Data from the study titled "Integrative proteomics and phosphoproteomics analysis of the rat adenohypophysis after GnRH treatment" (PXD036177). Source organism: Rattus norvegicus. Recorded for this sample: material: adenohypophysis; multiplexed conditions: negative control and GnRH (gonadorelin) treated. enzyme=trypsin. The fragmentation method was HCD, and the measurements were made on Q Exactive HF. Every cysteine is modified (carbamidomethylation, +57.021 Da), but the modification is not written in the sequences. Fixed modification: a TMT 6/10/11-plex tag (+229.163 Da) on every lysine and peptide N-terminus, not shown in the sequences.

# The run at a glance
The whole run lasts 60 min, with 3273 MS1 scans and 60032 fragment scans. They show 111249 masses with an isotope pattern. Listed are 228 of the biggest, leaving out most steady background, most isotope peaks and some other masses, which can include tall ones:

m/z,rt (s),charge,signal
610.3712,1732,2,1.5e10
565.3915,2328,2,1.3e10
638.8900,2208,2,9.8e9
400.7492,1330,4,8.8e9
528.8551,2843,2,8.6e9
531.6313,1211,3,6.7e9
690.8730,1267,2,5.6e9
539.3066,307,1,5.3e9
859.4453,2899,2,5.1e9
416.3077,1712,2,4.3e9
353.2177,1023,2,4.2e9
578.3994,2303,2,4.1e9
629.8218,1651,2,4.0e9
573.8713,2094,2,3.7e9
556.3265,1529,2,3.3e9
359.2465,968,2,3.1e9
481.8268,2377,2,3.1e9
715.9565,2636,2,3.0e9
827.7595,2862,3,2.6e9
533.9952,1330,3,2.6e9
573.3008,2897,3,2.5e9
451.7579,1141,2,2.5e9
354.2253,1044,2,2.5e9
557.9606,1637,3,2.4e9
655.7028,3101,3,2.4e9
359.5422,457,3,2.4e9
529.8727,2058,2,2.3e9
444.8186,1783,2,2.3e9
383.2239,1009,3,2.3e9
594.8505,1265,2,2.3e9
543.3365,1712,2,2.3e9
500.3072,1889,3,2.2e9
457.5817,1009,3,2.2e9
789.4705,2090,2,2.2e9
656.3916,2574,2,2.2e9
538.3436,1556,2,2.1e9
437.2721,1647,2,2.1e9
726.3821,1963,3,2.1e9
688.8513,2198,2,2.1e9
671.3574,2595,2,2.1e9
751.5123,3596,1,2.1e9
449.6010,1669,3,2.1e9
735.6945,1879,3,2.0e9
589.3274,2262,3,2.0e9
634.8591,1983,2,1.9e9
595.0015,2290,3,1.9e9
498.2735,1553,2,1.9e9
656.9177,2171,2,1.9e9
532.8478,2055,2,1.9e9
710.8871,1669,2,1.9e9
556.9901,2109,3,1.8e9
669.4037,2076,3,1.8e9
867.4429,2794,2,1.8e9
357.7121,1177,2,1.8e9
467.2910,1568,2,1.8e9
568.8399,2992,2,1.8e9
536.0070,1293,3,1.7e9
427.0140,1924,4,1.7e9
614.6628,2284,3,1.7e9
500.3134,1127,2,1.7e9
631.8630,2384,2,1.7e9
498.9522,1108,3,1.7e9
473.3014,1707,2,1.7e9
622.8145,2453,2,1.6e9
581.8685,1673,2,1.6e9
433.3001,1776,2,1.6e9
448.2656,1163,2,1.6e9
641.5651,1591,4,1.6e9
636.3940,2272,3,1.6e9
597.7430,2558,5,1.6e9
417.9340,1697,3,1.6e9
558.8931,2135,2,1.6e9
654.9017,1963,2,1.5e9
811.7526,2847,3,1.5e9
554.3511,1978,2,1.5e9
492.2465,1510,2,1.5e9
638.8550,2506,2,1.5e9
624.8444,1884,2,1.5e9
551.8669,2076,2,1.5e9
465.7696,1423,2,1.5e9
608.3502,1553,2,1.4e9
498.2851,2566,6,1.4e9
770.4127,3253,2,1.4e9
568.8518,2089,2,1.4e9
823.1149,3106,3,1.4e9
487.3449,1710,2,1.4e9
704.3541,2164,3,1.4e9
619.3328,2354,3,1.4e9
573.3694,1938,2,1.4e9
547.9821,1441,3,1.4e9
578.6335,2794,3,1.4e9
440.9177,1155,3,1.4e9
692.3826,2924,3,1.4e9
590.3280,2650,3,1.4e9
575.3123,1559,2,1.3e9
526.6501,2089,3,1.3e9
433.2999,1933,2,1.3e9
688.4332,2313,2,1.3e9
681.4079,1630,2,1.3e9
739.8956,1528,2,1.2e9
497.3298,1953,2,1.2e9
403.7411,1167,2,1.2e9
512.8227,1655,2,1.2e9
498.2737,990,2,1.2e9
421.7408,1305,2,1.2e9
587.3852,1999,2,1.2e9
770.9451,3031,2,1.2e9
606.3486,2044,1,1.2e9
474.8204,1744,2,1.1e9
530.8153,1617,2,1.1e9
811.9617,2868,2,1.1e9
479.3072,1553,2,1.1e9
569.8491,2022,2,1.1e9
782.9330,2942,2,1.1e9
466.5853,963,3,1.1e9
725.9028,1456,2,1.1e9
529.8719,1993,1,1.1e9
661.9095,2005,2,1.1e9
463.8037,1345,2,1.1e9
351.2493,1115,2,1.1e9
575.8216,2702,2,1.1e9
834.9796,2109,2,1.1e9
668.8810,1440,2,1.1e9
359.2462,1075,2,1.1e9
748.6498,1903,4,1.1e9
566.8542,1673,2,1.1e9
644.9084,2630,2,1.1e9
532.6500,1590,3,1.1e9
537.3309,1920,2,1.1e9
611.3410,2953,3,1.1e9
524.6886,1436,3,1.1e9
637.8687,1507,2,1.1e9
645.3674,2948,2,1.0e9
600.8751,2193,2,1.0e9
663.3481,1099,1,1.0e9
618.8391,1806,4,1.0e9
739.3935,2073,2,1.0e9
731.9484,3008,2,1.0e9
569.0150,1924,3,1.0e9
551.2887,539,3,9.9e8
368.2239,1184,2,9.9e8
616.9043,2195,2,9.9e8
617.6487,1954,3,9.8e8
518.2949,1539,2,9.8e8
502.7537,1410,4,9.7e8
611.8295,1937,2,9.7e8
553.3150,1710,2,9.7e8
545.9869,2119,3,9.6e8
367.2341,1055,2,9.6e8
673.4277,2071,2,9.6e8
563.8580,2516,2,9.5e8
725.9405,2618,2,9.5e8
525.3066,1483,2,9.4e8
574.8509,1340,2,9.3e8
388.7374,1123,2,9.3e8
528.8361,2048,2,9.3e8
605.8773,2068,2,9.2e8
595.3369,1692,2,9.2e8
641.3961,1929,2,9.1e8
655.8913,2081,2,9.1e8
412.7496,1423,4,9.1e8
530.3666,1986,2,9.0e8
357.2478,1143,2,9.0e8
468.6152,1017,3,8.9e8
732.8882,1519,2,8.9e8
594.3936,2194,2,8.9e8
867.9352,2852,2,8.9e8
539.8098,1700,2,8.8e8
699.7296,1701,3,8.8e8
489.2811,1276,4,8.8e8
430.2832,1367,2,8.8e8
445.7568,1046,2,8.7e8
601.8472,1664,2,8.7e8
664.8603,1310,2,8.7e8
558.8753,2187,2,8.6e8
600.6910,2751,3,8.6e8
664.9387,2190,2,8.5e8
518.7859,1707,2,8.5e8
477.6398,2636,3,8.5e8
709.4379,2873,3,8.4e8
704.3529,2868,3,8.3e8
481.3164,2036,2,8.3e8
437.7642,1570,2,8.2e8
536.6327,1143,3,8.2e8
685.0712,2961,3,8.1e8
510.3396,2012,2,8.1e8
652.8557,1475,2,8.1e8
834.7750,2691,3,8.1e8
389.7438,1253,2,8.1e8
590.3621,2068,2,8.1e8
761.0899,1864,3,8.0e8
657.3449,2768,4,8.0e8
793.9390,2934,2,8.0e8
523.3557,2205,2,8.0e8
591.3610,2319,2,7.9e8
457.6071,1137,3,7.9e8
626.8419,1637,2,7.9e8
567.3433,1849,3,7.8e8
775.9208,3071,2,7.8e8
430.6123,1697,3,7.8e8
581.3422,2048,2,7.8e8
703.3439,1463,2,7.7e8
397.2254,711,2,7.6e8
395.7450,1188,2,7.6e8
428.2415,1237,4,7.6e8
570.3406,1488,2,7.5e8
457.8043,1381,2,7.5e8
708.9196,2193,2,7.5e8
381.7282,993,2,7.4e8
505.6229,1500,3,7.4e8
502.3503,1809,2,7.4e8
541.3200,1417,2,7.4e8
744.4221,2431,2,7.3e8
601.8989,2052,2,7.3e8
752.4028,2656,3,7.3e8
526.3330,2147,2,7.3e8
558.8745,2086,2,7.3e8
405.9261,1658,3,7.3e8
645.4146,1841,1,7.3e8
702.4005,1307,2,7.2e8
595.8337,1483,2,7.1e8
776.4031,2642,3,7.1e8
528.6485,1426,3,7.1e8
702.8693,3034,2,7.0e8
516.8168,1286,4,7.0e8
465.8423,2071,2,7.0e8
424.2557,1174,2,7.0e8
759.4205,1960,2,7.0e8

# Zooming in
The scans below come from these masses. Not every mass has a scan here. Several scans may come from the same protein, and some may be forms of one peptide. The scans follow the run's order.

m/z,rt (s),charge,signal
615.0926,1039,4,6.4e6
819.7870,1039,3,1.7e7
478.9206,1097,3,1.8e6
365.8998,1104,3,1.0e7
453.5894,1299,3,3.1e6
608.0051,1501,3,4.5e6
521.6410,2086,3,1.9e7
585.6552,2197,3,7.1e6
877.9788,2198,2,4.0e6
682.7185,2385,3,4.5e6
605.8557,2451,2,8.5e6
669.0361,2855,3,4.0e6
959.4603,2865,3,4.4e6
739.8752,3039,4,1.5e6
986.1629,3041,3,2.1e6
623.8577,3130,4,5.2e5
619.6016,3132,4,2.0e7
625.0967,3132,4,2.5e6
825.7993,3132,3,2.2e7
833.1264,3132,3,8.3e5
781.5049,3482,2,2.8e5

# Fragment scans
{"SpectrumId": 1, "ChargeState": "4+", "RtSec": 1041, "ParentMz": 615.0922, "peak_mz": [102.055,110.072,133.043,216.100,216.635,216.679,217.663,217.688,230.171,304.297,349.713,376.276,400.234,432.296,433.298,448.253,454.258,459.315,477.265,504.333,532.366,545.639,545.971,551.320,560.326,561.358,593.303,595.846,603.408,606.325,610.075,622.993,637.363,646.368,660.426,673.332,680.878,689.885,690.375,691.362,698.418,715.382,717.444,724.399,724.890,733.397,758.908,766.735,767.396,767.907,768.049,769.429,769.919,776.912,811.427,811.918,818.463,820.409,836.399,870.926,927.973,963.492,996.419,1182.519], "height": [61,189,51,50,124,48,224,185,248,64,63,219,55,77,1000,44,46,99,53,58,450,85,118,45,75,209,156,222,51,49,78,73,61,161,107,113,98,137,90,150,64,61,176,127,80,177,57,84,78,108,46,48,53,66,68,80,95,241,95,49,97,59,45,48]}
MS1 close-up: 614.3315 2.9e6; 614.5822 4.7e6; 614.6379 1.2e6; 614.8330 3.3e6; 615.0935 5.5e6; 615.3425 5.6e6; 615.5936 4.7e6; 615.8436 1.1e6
Labelled peaks:
376.276: y1 +K
433.298: y2 +G
532.366: y3 +V
603.408: y4 +A
660.426: y5 +G
717.444: y6 +G
560.326: b7^2
595.846: b8^2 +A
646.368: b9^2 +T
689.885: b10^2 +S
733.397: b11^2 +S
776.912: b12^2 +S
927.973: b16^2
963.492: b17^2 +A
551.320: b7-H2O^2
637.363: b9-H2O^2
680.878: b10-H2O^2
724.399: b11-H2O^2
724.890: b11-NH3^2
767.907: b12-H2O^2
811.427: b13-H2O^2
811.918: b13-NH3^2
216.100: int. GTG
102.055: Imm-E
230.171: whole tag
Best hit: KEGTGSTATSSSSTGGAVGK - confident
Source protein: Eukaryotic translation initiation factor 3 subunit H (Eif3h, Q6P9U8)
Looks chimeric with: FNAEEPHDKETHGQK [z=4] - y2 504.333, y3 561.358, b4 691.362, y4 698.418, b5 820.409

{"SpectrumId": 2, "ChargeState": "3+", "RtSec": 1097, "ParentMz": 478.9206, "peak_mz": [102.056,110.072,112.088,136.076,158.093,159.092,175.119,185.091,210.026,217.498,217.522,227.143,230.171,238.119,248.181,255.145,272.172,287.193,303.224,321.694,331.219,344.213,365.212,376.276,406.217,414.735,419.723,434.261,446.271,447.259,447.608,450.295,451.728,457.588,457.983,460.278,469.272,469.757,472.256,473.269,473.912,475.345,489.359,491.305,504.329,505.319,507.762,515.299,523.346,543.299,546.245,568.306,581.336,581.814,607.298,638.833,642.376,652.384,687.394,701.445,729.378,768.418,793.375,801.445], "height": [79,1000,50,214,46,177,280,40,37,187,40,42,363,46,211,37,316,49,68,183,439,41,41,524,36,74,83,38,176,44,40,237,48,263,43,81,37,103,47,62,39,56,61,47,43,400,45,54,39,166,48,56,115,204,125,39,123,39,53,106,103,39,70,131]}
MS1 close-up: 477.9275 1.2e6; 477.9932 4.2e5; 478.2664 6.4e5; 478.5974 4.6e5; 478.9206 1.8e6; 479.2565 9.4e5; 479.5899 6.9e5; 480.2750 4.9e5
Labelled peaks:
376.276: y1 +K
505.319: y2 +E
642.376: y3 +H
321.694: y3^2
414.735: y4^2 +W
331.219: b1 +T
607.298: b3 +M[Oxidation]E
793.375: b4 +W
406.217: y4-NH3^2
543.299: b3-CH4SO
729.378: b4-CH4SO
303.224: a1
457.588: prec-CH4SO^3
102.056: Imm-E
110.072: Imm-H
159.092: Imm-W
230.171: whole tag
Best hit: TM[Oxidation]EWHEK - confident
Source protein: Syndetin (Vps50, F1LSG8)

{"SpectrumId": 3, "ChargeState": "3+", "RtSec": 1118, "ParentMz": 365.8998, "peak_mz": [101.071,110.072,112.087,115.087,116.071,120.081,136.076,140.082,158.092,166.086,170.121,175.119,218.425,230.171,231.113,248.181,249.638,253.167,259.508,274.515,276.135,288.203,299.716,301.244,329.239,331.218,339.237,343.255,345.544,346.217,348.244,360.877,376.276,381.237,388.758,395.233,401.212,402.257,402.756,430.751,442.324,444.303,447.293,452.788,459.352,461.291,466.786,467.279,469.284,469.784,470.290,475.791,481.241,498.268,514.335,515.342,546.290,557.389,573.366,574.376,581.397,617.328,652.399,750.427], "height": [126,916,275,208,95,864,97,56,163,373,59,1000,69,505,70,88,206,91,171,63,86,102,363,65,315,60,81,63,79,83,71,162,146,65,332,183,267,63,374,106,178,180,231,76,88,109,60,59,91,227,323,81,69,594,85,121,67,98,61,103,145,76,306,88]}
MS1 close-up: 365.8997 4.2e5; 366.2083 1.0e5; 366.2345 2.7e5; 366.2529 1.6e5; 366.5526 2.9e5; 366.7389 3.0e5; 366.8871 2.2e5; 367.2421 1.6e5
Labelled peaks:
175.119: y1 +R
401.212: y3 +PE
498.268: y4 +P
249.638: y4^2
329.239: b1 +V
442.324: b2 +L
299.716: b3^2 +R
348.244: b4^2 +P
461.291: b6^2 +PE
158.092: y1-NH3
481.241: y4-NH3
750.427: y6-NH3
581.397: b3-NH3
339.237: b4-H2O^2
301.244: a1
112.087: Imm-R-NH3
230.171: whole tag
Best hit: VLRPPER - confident
Source protein: Insulin receptor substrate 4 (AABR07040887.1, A0ABK0LYC9)

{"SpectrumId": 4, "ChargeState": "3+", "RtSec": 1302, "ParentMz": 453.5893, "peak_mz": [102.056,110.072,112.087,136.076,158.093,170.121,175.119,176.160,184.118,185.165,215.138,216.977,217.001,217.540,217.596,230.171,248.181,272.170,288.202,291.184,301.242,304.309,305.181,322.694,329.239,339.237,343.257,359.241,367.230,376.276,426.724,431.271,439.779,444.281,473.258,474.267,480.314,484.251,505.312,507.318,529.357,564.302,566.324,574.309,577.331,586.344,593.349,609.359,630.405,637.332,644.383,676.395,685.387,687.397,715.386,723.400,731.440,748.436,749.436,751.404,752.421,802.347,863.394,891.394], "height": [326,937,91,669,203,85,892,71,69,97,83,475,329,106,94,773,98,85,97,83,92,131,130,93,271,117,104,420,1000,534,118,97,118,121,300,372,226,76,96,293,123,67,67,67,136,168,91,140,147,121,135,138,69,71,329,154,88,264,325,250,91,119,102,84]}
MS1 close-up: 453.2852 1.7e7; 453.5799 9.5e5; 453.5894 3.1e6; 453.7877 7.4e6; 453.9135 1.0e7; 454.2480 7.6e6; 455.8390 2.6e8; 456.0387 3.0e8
Labelled peaks:
376.276: y1 +K
507.318: y2 +M
644.383: y3 +H
322.694: y3^2
473.258: b2 +QD
586.344: b3 +I
715.386: b4 +E
426.724: b5^2 +H
102.056: Imm-E
110.072: Imm-H
230.171: whole tag
Best hit: QDIEHMK - fairly confident
Source protein: Collagen alpha-1(XI) chain (Col11a1, P20909)

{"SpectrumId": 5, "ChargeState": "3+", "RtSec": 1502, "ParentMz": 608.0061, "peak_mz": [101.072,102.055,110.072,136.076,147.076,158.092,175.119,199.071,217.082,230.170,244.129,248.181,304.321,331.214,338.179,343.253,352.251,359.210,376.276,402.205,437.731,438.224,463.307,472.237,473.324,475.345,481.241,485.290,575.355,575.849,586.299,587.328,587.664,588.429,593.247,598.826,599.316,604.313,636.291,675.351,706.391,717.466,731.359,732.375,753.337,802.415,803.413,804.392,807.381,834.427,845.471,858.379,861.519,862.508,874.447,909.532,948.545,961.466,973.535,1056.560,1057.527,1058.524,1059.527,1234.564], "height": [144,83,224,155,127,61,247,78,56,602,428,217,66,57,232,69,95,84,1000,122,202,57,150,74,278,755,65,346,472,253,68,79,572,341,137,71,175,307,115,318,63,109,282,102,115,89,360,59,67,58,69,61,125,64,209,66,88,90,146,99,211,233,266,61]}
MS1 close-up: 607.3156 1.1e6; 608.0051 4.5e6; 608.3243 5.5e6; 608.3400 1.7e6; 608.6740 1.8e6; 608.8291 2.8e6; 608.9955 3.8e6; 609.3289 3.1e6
Labelled peaks:
376.276: y1 +K
475.345: y2 +V
588.429: y3 +L
717.466: y4 +E
861.519: y6 +GS
948.545: y7 +S
331.214: b1 +T
604.313: b4 +ESG
675.351: b5 +A
803.413: b6 +Q
874.447: b7 +A
961.466: b8 +S
1234.564: b11 +GSE
586.299: b4-H2O
101.072: Imm-Q
102.055: Imm-E
230.170: whole tag
Best hit: TESGAQASGSELVK - confident
Source protein: Dedicator of cytokinesis 9 (Dock9, F1LSM8)

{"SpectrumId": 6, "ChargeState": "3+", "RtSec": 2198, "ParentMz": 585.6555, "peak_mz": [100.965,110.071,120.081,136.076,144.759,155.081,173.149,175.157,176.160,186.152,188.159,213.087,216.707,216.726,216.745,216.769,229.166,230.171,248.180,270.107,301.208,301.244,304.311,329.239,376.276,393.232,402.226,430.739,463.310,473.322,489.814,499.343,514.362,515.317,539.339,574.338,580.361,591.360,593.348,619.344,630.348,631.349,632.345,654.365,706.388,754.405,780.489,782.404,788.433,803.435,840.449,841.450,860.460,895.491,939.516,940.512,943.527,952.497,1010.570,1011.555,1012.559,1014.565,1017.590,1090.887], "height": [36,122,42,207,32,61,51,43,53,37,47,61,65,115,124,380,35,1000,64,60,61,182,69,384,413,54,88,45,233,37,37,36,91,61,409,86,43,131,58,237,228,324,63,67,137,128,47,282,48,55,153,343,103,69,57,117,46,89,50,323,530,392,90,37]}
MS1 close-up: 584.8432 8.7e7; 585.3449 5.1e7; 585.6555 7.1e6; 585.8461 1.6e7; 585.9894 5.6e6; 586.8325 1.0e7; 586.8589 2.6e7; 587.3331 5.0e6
Labelled peaks:
376.276: y1 +K
463.310: y2 +S
591.360: y3 +Q
706.388: y4 +D
803.435: y5 +P
402.226: y5^2
860.460: y6 +G
430.739: y6^2
301.208: b1 +A
619.344: b4 +FNG
782.404: b5 +Y
895.491: b6 +L
952.497: b7 +G
574.338: y3-NH3
754.405: a5
270.107: int. GPD
120.081: Imm-F
136.076: Imm-Y
230.171: whole tag
Best hit: AFNGYLGPDQSK - confident
Source protein: S-formylglutathione hydrolase (Esd, B0BNE5)

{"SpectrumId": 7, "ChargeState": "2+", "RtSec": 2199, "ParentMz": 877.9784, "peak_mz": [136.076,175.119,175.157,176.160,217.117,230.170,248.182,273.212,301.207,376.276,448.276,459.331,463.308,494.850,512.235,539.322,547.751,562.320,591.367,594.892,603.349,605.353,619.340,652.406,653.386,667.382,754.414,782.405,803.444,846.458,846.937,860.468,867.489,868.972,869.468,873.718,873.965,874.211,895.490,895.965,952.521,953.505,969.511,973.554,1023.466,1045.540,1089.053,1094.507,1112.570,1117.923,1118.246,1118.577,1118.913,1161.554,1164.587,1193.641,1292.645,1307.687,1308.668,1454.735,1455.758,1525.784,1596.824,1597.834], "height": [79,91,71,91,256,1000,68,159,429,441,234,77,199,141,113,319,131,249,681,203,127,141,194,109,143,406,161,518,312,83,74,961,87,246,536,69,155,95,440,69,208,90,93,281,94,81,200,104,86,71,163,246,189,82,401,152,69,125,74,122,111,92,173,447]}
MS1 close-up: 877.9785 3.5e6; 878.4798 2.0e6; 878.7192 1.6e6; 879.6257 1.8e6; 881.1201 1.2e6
The same neutral mass as scan 6, at another charge and at about the same time. The peaks in common include that scan's b4, b5, b6, y1, y2, y3, y5 and y6.
Labelled peaks:
376.276: y1 +K
463.308: y2 +S
591.367: y3 +Q
803.444: y5 +PD
860.468: y6 +G
973.554: y7 +L
1193.641: y9 +GY
1307.687: y10 +N
1454.735: y11 +F
301.207: b1 +A
448.276: b2 +F
562.320: b3 +N
619.340: b4 +G
782.405: b5 +Y
895.490: b6 +L
952.521: b7 +G
1164.587: b9 +PD
1292.645: b10 +Q
273.212: a1
754.414: a5
867.489: a6
868.972: prec-H2O^2
869.468: prec-NH3^2
136.076: Imm-Y
230.170: whole tag
Best hit: AFNGYLGPDQSK - confident
Source protein: S-formylglutathione hydrolase (Esd, B0BNE5)

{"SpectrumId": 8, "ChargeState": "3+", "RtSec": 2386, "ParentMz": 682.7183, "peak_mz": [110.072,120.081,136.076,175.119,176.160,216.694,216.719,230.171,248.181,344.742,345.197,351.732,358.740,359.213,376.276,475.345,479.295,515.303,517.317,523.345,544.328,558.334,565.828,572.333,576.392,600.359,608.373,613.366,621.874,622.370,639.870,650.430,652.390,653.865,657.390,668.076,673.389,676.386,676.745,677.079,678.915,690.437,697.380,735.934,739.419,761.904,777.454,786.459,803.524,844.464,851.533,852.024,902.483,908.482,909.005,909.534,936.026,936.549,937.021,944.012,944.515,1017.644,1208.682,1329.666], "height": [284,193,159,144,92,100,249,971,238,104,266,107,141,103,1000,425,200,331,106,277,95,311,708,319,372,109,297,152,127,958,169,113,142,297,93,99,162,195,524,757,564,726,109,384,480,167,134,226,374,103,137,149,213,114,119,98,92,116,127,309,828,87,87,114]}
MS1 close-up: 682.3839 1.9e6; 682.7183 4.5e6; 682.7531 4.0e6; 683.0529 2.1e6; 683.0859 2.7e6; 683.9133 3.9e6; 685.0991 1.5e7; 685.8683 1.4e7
Labelled peaks:
376.276: y1 +K
523.345: y2 +F
652.390: y3 +E
739.419: y4 +S
902.483: y5 +Y
1329.666: y9
359.213: b1 +E
358.740: b2^2 +K
479.295: b5^2 +PGS
572.333: b6^2 +W
653.865: b7^2 +Y
697.380: b8^2 +S
761.904: b9^2 +E
676.386: prec-H2O^3
120.081: Imm-F
136.076: Imm-Y
230.171: whole tag
Best hit: EKPGSWYSEFK at M+1 - confident
Source protein: Collagen alpha-1(XI) chain (Col11a1, P20909)

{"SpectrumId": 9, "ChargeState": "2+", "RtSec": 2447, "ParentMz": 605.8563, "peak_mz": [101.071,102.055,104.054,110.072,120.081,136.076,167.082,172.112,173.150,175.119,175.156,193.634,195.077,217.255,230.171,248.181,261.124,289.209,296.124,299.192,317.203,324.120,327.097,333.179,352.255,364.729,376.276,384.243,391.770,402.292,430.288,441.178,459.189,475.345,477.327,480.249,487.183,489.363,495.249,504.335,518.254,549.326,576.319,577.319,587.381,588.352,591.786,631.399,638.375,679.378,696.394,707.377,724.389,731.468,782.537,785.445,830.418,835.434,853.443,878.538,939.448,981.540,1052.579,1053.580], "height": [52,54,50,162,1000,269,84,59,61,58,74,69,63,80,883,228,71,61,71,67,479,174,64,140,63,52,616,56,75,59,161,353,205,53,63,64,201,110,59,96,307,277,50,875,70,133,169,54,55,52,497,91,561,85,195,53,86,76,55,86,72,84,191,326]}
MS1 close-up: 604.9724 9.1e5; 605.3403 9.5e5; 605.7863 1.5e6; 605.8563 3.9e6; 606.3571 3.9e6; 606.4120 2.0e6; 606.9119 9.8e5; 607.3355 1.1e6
Labelled peaks: none made
Best hit: unidentified

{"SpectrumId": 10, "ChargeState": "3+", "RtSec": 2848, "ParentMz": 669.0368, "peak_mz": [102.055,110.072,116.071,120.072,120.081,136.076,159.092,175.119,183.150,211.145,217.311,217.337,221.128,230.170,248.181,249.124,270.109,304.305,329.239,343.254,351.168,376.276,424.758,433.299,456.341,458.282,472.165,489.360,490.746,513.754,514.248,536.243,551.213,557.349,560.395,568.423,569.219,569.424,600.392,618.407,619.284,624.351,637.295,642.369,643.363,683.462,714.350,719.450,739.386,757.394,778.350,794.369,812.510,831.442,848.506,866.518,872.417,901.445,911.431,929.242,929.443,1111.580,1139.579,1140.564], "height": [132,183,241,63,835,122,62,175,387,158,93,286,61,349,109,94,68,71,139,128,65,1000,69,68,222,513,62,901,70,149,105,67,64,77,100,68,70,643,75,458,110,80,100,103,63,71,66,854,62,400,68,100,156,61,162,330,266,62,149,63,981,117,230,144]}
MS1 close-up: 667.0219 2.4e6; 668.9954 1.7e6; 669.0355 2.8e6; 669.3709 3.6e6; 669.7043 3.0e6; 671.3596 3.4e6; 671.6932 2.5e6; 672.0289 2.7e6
Labelled peaks:
376.276: y1 +K
489.360: y2 +L
618.407: y3 +E
719.450: y4 +T
866.518: y5 +F
329.239: b1 +V
458.282: b2 +E
642.369: b4 +PS
757.394: b5 +D
872.417: b6 +N[Deamidated]
929.443: b7 +G
1139.579: b9 +PL
600.392: y3-H2O
848.506: y5-H2O
424.758: y5-H2O^2
624.351: b4-H2O
739.386: b5-H2O
911.431: b7-H2O
901.445: a7
1111.580: a9
183.150: int. PL-CO
211.145: int. PL
221.128: int. FT-CO
249.124: int. FT
270.109: int. N[Deamidated]GP
472.165: int. PSDN[Deamidated]G
569.219: int. PSDN[Deamidated]GP
102.055: Imm-E
120.081: Imm-F
230.170: whole tag
Best hit: VEPSDN[Deamidated]GPLFTELK - confident
Source protein: non-specific serine/threonine protein kinase (Vrk1, A0A8I5XW39)

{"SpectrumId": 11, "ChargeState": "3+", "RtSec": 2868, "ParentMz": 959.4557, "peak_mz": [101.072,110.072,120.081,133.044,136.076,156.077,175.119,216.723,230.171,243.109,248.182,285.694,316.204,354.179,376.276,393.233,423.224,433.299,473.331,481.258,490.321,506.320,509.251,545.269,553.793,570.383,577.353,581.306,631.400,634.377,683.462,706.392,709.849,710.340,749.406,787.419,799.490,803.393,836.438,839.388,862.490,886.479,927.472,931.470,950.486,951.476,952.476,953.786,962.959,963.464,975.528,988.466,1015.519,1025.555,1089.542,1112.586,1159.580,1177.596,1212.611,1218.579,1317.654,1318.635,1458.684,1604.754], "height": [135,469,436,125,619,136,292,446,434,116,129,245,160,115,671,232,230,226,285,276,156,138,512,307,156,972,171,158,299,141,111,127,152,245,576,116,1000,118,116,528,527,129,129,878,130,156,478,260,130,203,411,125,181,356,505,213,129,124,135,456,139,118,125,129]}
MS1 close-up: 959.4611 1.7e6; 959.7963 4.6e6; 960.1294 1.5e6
Labelled peaks:
175.119: y1 +R
581.306: y5
710.340: y6 +E
839.388: y7 +E
952.476: y8 +L
1089.542: y9 +H
545.269: y9^2
1218.579: y10 +E
1317.654: y11 +V
709.849: y12^2 +T
1604.754: y14 +GE
393.233: b1 +Y
506.320: b2 +I
634.377: b3 +Q
749.406: b4 +D
862.490: b5 +I
1025.555: b6 +Y
1112.586: b7 +S
1458.684: b10 +CGE
962.959: b14^2
953.786: prec-NH3^3
101.072: Imm-Q
110.072: Imm-H
120.081: Imm-F
133.044: Imm-C(cam)
136.076: Imm-Y
230.171: whole tag
963.464: b14^2 13C
Best hit: YIQDIYSCGETVEHLEESTAFR - fairly confident
Source protein: Cell division cycle 23 (Cdc23, A0A8I6AB31)

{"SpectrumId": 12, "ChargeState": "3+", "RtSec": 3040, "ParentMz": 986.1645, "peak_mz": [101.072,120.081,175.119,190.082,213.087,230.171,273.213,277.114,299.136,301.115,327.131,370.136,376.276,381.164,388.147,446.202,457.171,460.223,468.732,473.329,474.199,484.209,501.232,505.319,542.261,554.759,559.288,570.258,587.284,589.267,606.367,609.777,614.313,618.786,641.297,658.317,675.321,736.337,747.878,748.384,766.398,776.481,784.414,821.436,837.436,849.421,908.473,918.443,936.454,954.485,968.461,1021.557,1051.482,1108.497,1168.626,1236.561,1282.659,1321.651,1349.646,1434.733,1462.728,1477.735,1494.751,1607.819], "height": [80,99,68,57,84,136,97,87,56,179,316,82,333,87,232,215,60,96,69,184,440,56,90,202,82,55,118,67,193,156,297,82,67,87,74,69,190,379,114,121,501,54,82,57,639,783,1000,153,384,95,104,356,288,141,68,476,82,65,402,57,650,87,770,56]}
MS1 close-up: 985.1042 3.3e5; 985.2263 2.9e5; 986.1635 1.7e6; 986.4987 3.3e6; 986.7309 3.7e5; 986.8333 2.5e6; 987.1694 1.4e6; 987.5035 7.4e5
Labelled peaks:
376.276: y1 +K
505.319: y2 +E
606.367: y3 +T
766.398: y4 +C
837.436: y5 +A
908.473: y6 +A
1021.557: y7 +I
1168.626: y8 +F
1282.659: y9 +N
1494.751: y11 +PD
747.878: y11^2
1607.819: y12 +L
460.223: b2 +DD
589.267: b3 +E
736.337: b4 +F
849.421: b5 +L
936.454: b6 +S
1051.482: b7 +N[Deamidated]
1108.497: b8 +G
1236.561: b9 +Q
1349.646: b10 +L
1462.728: b11 +L
748.384: y4-H2O
1477.735: y11-NH3
918.443: b6-H2O
1321.651: a10
1434.733: a11
213.087: int. PD
301.115: int. N[Deamidated]GQ
327.131: int. PDN
388.147: int. SN[Deamidated]GQ
474.199: int. PDNF
587.284: int. PDNFI
658.317: int. PDNFIA
101.072: Imm-Q
120.081: Imm-F
230.171: whole tag
Best hit: DDEFLSN[Deamidated]GQLLPDNFIAACTEK - confident
Source protein: S-formylglutathione hydrolase (Esd, B0BNE5)

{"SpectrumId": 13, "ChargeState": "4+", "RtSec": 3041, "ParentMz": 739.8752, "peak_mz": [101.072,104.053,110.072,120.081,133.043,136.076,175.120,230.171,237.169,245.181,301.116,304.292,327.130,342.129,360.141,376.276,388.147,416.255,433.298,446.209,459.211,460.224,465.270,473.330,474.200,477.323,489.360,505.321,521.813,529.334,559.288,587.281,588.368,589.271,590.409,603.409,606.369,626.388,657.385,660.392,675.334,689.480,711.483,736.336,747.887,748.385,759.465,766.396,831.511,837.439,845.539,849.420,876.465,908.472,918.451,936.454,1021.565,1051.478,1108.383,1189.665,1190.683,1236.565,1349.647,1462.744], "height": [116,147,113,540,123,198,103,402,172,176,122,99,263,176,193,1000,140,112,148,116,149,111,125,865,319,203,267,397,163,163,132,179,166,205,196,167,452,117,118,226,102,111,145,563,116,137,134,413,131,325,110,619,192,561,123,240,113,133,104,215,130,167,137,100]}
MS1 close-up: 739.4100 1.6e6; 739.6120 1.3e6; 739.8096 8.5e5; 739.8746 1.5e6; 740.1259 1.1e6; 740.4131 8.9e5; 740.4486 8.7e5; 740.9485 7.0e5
The same neutral mass as scan 12, in a different charge state and at about the same time. Shared peaks include scan 12's y1, y2, y3, y4, y5, y6, y7 and y11^2.
Labelled peaks:
376.276: y1 +K
505.321: y2 +E
606.369: y3 +T
766.396: y4 +C
837.439: y5 +A
908.472: y6 +A
1021.565: y7 +I
747.887: y11^2
460.224: b2 +DD
589.271: b3 +E
736.336: b4 +F
849.420: b5 +L
936.454: b6 +S
1051.478: b7 +N[Deamidated]
1236.565: b9 +GQ
1349.647: b10 +L
1462.744: b11 +L
748.385: y4-H2O
918.451: b6-H2O
301.116: int. N[Deamidated]GQ
327.130: int. PDN
388.147: int. SN[Deamidated]GQ
474.200: int. PDNF
587.281: int. PDNFI
101.072: Imm-Q
120.081: Imm-F
133.043: Imm-C(cam)
230.171: whole tag
Best hit: DDEFLSN[Deamidated]GQLLPDNFIAACTEK - confident
Source protein: S-formylglutathione hydrolase (Esd, B0BNE5)

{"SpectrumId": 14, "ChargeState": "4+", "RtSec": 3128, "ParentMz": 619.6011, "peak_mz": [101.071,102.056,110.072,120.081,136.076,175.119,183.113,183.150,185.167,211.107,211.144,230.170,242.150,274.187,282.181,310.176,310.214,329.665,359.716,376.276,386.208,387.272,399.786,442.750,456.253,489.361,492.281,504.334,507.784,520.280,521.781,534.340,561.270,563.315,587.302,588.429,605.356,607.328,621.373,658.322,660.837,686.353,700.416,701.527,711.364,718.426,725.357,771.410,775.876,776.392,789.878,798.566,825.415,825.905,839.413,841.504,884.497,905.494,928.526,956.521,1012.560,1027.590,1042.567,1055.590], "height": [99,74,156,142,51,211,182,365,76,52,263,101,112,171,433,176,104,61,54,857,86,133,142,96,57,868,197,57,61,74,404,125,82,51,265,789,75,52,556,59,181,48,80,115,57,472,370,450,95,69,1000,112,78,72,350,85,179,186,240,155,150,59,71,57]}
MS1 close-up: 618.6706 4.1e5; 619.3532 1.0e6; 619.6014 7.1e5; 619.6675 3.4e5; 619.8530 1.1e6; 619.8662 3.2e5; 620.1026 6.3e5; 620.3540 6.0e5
Labelled peaks:
376.276: y1 +K
489.361: y2 +I
588.429: y3 +V
798.566: y5 +PI
399.786: y5^2
905.494: b6
521.781: b7^2 +H
587.302: b8^2 +M
660.837: b9^2 +F
725.357: b10^2 +E
789.878: b11^2 +E
839.413: b12^2 +V
183.150: int. PI-CO
211.144: int. PI
310.214: int. VPI
102.056: Imm-E
110.072: Imm-H
120.081: Imm-F
230.170: whole tag
Best hit: ANITFEHMFEEVPIVIK - confident
Source protein: Eukaryotic translation initiation factor 3 subunit H (Eif3h, Q6P9U8)

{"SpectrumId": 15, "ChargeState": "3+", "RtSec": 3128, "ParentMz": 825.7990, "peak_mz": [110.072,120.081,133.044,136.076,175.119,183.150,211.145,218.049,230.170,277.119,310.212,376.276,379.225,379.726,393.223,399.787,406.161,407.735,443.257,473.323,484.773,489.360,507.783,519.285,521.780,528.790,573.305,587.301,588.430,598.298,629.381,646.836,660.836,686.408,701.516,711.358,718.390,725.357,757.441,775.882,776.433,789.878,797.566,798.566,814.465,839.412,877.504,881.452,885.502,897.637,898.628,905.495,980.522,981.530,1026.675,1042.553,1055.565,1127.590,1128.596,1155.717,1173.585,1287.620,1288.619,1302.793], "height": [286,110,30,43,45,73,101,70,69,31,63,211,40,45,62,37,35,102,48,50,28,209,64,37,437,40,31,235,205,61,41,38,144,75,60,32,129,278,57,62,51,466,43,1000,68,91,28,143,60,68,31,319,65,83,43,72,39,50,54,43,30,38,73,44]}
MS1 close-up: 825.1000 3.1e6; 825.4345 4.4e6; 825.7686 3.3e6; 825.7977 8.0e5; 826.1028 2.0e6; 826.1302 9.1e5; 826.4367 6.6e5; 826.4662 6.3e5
Same neutral mass as scan 14, in a different charge state and at about the same time. The peaks in common include that scan's b10^2, b11^2, b12^2, y1, y2, y3, y5 and y5^2.
Labelled peaks:
376.276: y1 +K
489.360: y2 +I
588.430: y3 +V
701.516: y4 +I
798.566: y5 +P
399.787: y5^2
897.637: y6 +V
1026.675: y7 +E
1155.717: y8 +E
1302.793: y9 +F
629.381: b4
905.495: b6 +FE
1042.553: b7 +H
521.780: b7^2
1173.585: b8 +M
587.301: b8^2
660.836: b9^2 +F
725.357: b10^2 +E
789.878: b11^2 +E
839.412: b12^2 +V
877.504: a6
183.150: int. PI-CO
211.145: int. PI
277.119: int. FE
310.212: int. VPI
406.161: int. FEE
110.072: Imm-H
120.081: Imm-F
230.170: whole tag
Best hit: ANITFEHMFEEVPIVIK - confident
Source protein: Eukaryotic translation initiation factor 3 subunit H (Eif3h, Q6P9U8)

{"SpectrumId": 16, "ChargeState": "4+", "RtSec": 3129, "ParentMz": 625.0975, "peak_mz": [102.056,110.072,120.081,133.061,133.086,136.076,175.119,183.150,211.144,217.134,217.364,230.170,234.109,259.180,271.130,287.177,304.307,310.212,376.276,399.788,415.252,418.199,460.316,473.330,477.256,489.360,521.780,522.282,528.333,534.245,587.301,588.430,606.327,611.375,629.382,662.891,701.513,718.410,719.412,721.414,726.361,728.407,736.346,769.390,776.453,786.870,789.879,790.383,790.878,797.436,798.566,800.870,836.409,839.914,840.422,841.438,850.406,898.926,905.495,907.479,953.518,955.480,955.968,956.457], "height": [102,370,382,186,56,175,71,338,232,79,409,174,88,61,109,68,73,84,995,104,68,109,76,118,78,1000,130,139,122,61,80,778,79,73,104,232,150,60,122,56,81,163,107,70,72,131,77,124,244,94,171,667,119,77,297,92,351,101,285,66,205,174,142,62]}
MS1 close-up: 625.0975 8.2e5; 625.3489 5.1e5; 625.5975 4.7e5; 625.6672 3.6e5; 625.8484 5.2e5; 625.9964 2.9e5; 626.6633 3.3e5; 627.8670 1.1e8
Against scan 14, this peptide measures about 21.99 Da heavier. Recurring here: that scan's b6, b7^2, b8^2, y1, y2, y3, y5 and y5^2. Moved by the same mass, divided by the ion's charge: scan 14's b10^2 to 736.346, b11^2 to 800.870, b12^2 to 850.406.
Labelled peaks:
376.276: y1 +K
489.360: y2 +I
588.430: y3 +V
701.513: y4 +I
798.566: y5 +P
399.788: y5^2
662.891: y9^2
728.407: y10^2 +M
415.252: b2 +AN
528.333: b3 +I
629.382: b4 +T
776.453: b5 +F
905.495: b6 +E
521.780: b7^2 +H
587.301: b8^2 +M
736.346: b10^2 +FE[Cation:Na]
800.870: b11^2 +E
850.406: b12^2 +V
898.926: b13^2 +P
955.480: b14^2 +I
719.412: y10-H2O^2
611.375: b4-H2O
183.150: int. PI-CO
211.144: int. PI
310.212: int. VPI
102.056: Imm-E
110.072: Imm-H
120.081: Imm-F
230.170: whole tag
522.282: b7^2 13C
Best hit: ANITFEHMFEEVPIVIK + a sodium ion in place of a proton (+21.982 Da) (site open) - fairly confident
Source protein: Eukaryotic translation initiation factor 3 subunit H (Eif3h, Q6P9U8)

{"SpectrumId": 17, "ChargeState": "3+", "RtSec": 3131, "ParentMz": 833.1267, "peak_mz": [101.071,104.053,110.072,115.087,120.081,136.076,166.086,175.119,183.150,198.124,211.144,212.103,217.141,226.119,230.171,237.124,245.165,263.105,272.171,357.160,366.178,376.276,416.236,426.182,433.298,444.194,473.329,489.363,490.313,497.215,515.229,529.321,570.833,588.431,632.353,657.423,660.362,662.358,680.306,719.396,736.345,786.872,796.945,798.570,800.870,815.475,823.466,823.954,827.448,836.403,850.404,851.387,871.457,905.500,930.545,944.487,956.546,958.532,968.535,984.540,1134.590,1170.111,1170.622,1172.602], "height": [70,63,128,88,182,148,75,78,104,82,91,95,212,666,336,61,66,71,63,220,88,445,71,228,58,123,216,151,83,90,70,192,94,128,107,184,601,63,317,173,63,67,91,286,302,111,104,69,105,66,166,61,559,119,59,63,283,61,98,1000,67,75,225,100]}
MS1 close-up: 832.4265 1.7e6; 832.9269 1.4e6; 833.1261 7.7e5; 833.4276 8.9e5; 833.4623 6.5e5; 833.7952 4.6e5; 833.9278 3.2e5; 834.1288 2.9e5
Labelled peaks:
376.276: y1 +K
489.363: y2 +I
588.431: y3 +V
798.570: y5 +PI
796.945: y11^2
905.500: b6
736.345: b10^2
800.870: b11^2 +E
850.404: b12^2 +V
719.396: y10-H2O^2
827.448: prec-NH3^3
515.229: int. TFEH
104.053: Imm-M
110.072: Imm-H
120.081: Imm-F
230.171: whole tag
Best hit: ANITFEHMFEEVPIVIK and a sodium ion in place of a proton (+21.982 Da), position not fixed by the fragments - tentative
Source protein: Eukaryotic translation initiation factor 3 subunit H (Eif3h, Q6P9U8), if the peptide is right

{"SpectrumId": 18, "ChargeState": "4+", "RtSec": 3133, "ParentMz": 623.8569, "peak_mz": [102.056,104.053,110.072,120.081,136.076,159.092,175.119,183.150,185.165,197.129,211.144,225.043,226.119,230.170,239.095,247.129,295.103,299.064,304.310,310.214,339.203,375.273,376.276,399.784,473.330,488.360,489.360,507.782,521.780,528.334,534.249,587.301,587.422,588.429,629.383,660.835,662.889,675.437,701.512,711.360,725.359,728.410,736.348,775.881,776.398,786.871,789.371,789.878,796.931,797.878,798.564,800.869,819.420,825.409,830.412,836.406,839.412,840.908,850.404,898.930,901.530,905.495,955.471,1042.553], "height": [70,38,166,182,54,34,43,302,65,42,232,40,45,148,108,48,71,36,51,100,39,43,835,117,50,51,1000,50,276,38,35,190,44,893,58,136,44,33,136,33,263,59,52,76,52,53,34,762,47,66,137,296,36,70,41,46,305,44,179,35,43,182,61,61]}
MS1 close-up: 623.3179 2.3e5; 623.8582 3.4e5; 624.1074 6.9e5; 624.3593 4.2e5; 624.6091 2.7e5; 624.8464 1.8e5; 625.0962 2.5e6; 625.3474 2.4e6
Labelled peaks:
376.276: y1 +K
489.360: y2 +I
588.429: y3 +V
701.512: y4 +I
528.334: b3 +ANI
629.383: b4 +T
905.495: b6 +FE
1042.553: b7 +H
521.780: b7^2
587.301: b8^2 +M
660.835: b9^2 +F
725.359: b10^2 +E
789.878: b11^2 +E
839.412: b12^2 +V
830.412: b12-H2O^2
102.056: Imm-E
104.053: Imm-M
110.072: Imm-H
120.081: Imm-F
230.170: whole tag
Best hit: ANITFEHMFEEVP[Oxidation]IVIK at M+1 - leaning; alternatively ANITFEHM[Oxidation]FEEVPIVIK at M+1 - doubtful
These differ only in where the modification sits.
Source protein: Eukaryotic translation initiation factor 3 subunit H (Eif3h, Q6P9U8)

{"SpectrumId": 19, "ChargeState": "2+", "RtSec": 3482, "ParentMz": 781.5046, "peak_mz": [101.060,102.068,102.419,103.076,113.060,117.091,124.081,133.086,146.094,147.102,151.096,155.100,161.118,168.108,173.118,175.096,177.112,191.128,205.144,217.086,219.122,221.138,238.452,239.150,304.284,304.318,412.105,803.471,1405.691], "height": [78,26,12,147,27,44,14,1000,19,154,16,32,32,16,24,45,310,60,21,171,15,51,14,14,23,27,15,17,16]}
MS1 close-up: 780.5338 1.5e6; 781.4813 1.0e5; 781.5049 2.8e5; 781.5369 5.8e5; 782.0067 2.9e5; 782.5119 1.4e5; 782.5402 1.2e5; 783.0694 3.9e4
Labelled peaks: none made
Best hit: no confident match

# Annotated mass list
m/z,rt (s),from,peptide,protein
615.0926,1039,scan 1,KEGTGSTATSSSSTGGAVGK,Eif3h
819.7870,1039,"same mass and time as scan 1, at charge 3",KEGTGSTATSSSSTGGAVGK,Eif3h
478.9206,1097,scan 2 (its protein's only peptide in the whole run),TM[Oxidation]EWHEK,Vps50 (rests on one peptide)
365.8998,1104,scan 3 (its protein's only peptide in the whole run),VLRPPER,Insulin receptor substrate 4 (A0ABK0LYC9) (rests on one peptide)
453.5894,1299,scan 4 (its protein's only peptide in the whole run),QDIEHMK,Col11a1 (rests on one peptide)
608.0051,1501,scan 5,TESGAQASGSELVK,Dock9
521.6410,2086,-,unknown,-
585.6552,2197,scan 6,AFNGYLGPDQSK,Esd
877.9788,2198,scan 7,AFNGYLGPDQSK,Esd
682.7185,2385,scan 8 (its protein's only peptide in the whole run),EKPGSWYSEFK at M+1,Col11a1 (rests on one peptide)
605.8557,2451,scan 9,unknown,-
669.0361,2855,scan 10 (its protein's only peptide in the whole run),VEPSDN[Deamidated]GPLFTELK,Vrk1 (rests on one peptide)
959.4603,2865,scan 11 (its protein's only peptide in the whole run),YIQDIYSCGETVEHLEESTAFR,Cdc23 (rests on one peptide)
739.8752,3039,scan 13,DDEFLSN[Deamidated]GQLLPDNFIAACTEK,Esd
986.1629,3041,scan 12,DDEFLSN[Deamidated]GQLLPDNFIAACTEK,Esd
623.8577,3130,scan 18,ANITFEHMFEEVP[Oxidation]IVIK at M+1 (site uncertain),Eif3h
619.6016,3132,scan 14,ANITFEHMFEEVPIVIK,Eif3h
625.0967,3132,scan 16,ANITFEHMFEEVPIVIK + a sodium ion in place of a proton (+21.982 Da) (site open),Eif3h
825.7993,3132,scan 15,ANITFEHMFEEVPIVIK,Eif3h
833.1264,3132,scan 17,ANITFEHMFEEVPIVIK with a sodium ion in place of a proton (+21.982 Da) (unlocalised) (only a guess),"Eif3h, if the peptide is right"
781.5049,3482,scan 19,unknown,-

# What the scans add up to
- Scans 1, 14, 15, 16 and 18: 2 peptides of Eukaryotic translation initiation factor 3 subunit H (Eif3h, Q6P9U8). These scans cover residues 5-24 and 190-206 of its 352 residues. Scan 17 may belong here too.
- Scans 4 and 8: 2 peptides of Collagen alpha-1(XI) chain (Col11a1, P20909). These scans cover residues 1586-1592 and 1664-1674 of its 1804 residues.
- Scans 6, 7, 12 and 13: 2 peptides of S-formylglutathione hydrolase (Esd, B0BNE5). These scans cover residues 187-198 and 225-246 of its 282 residues.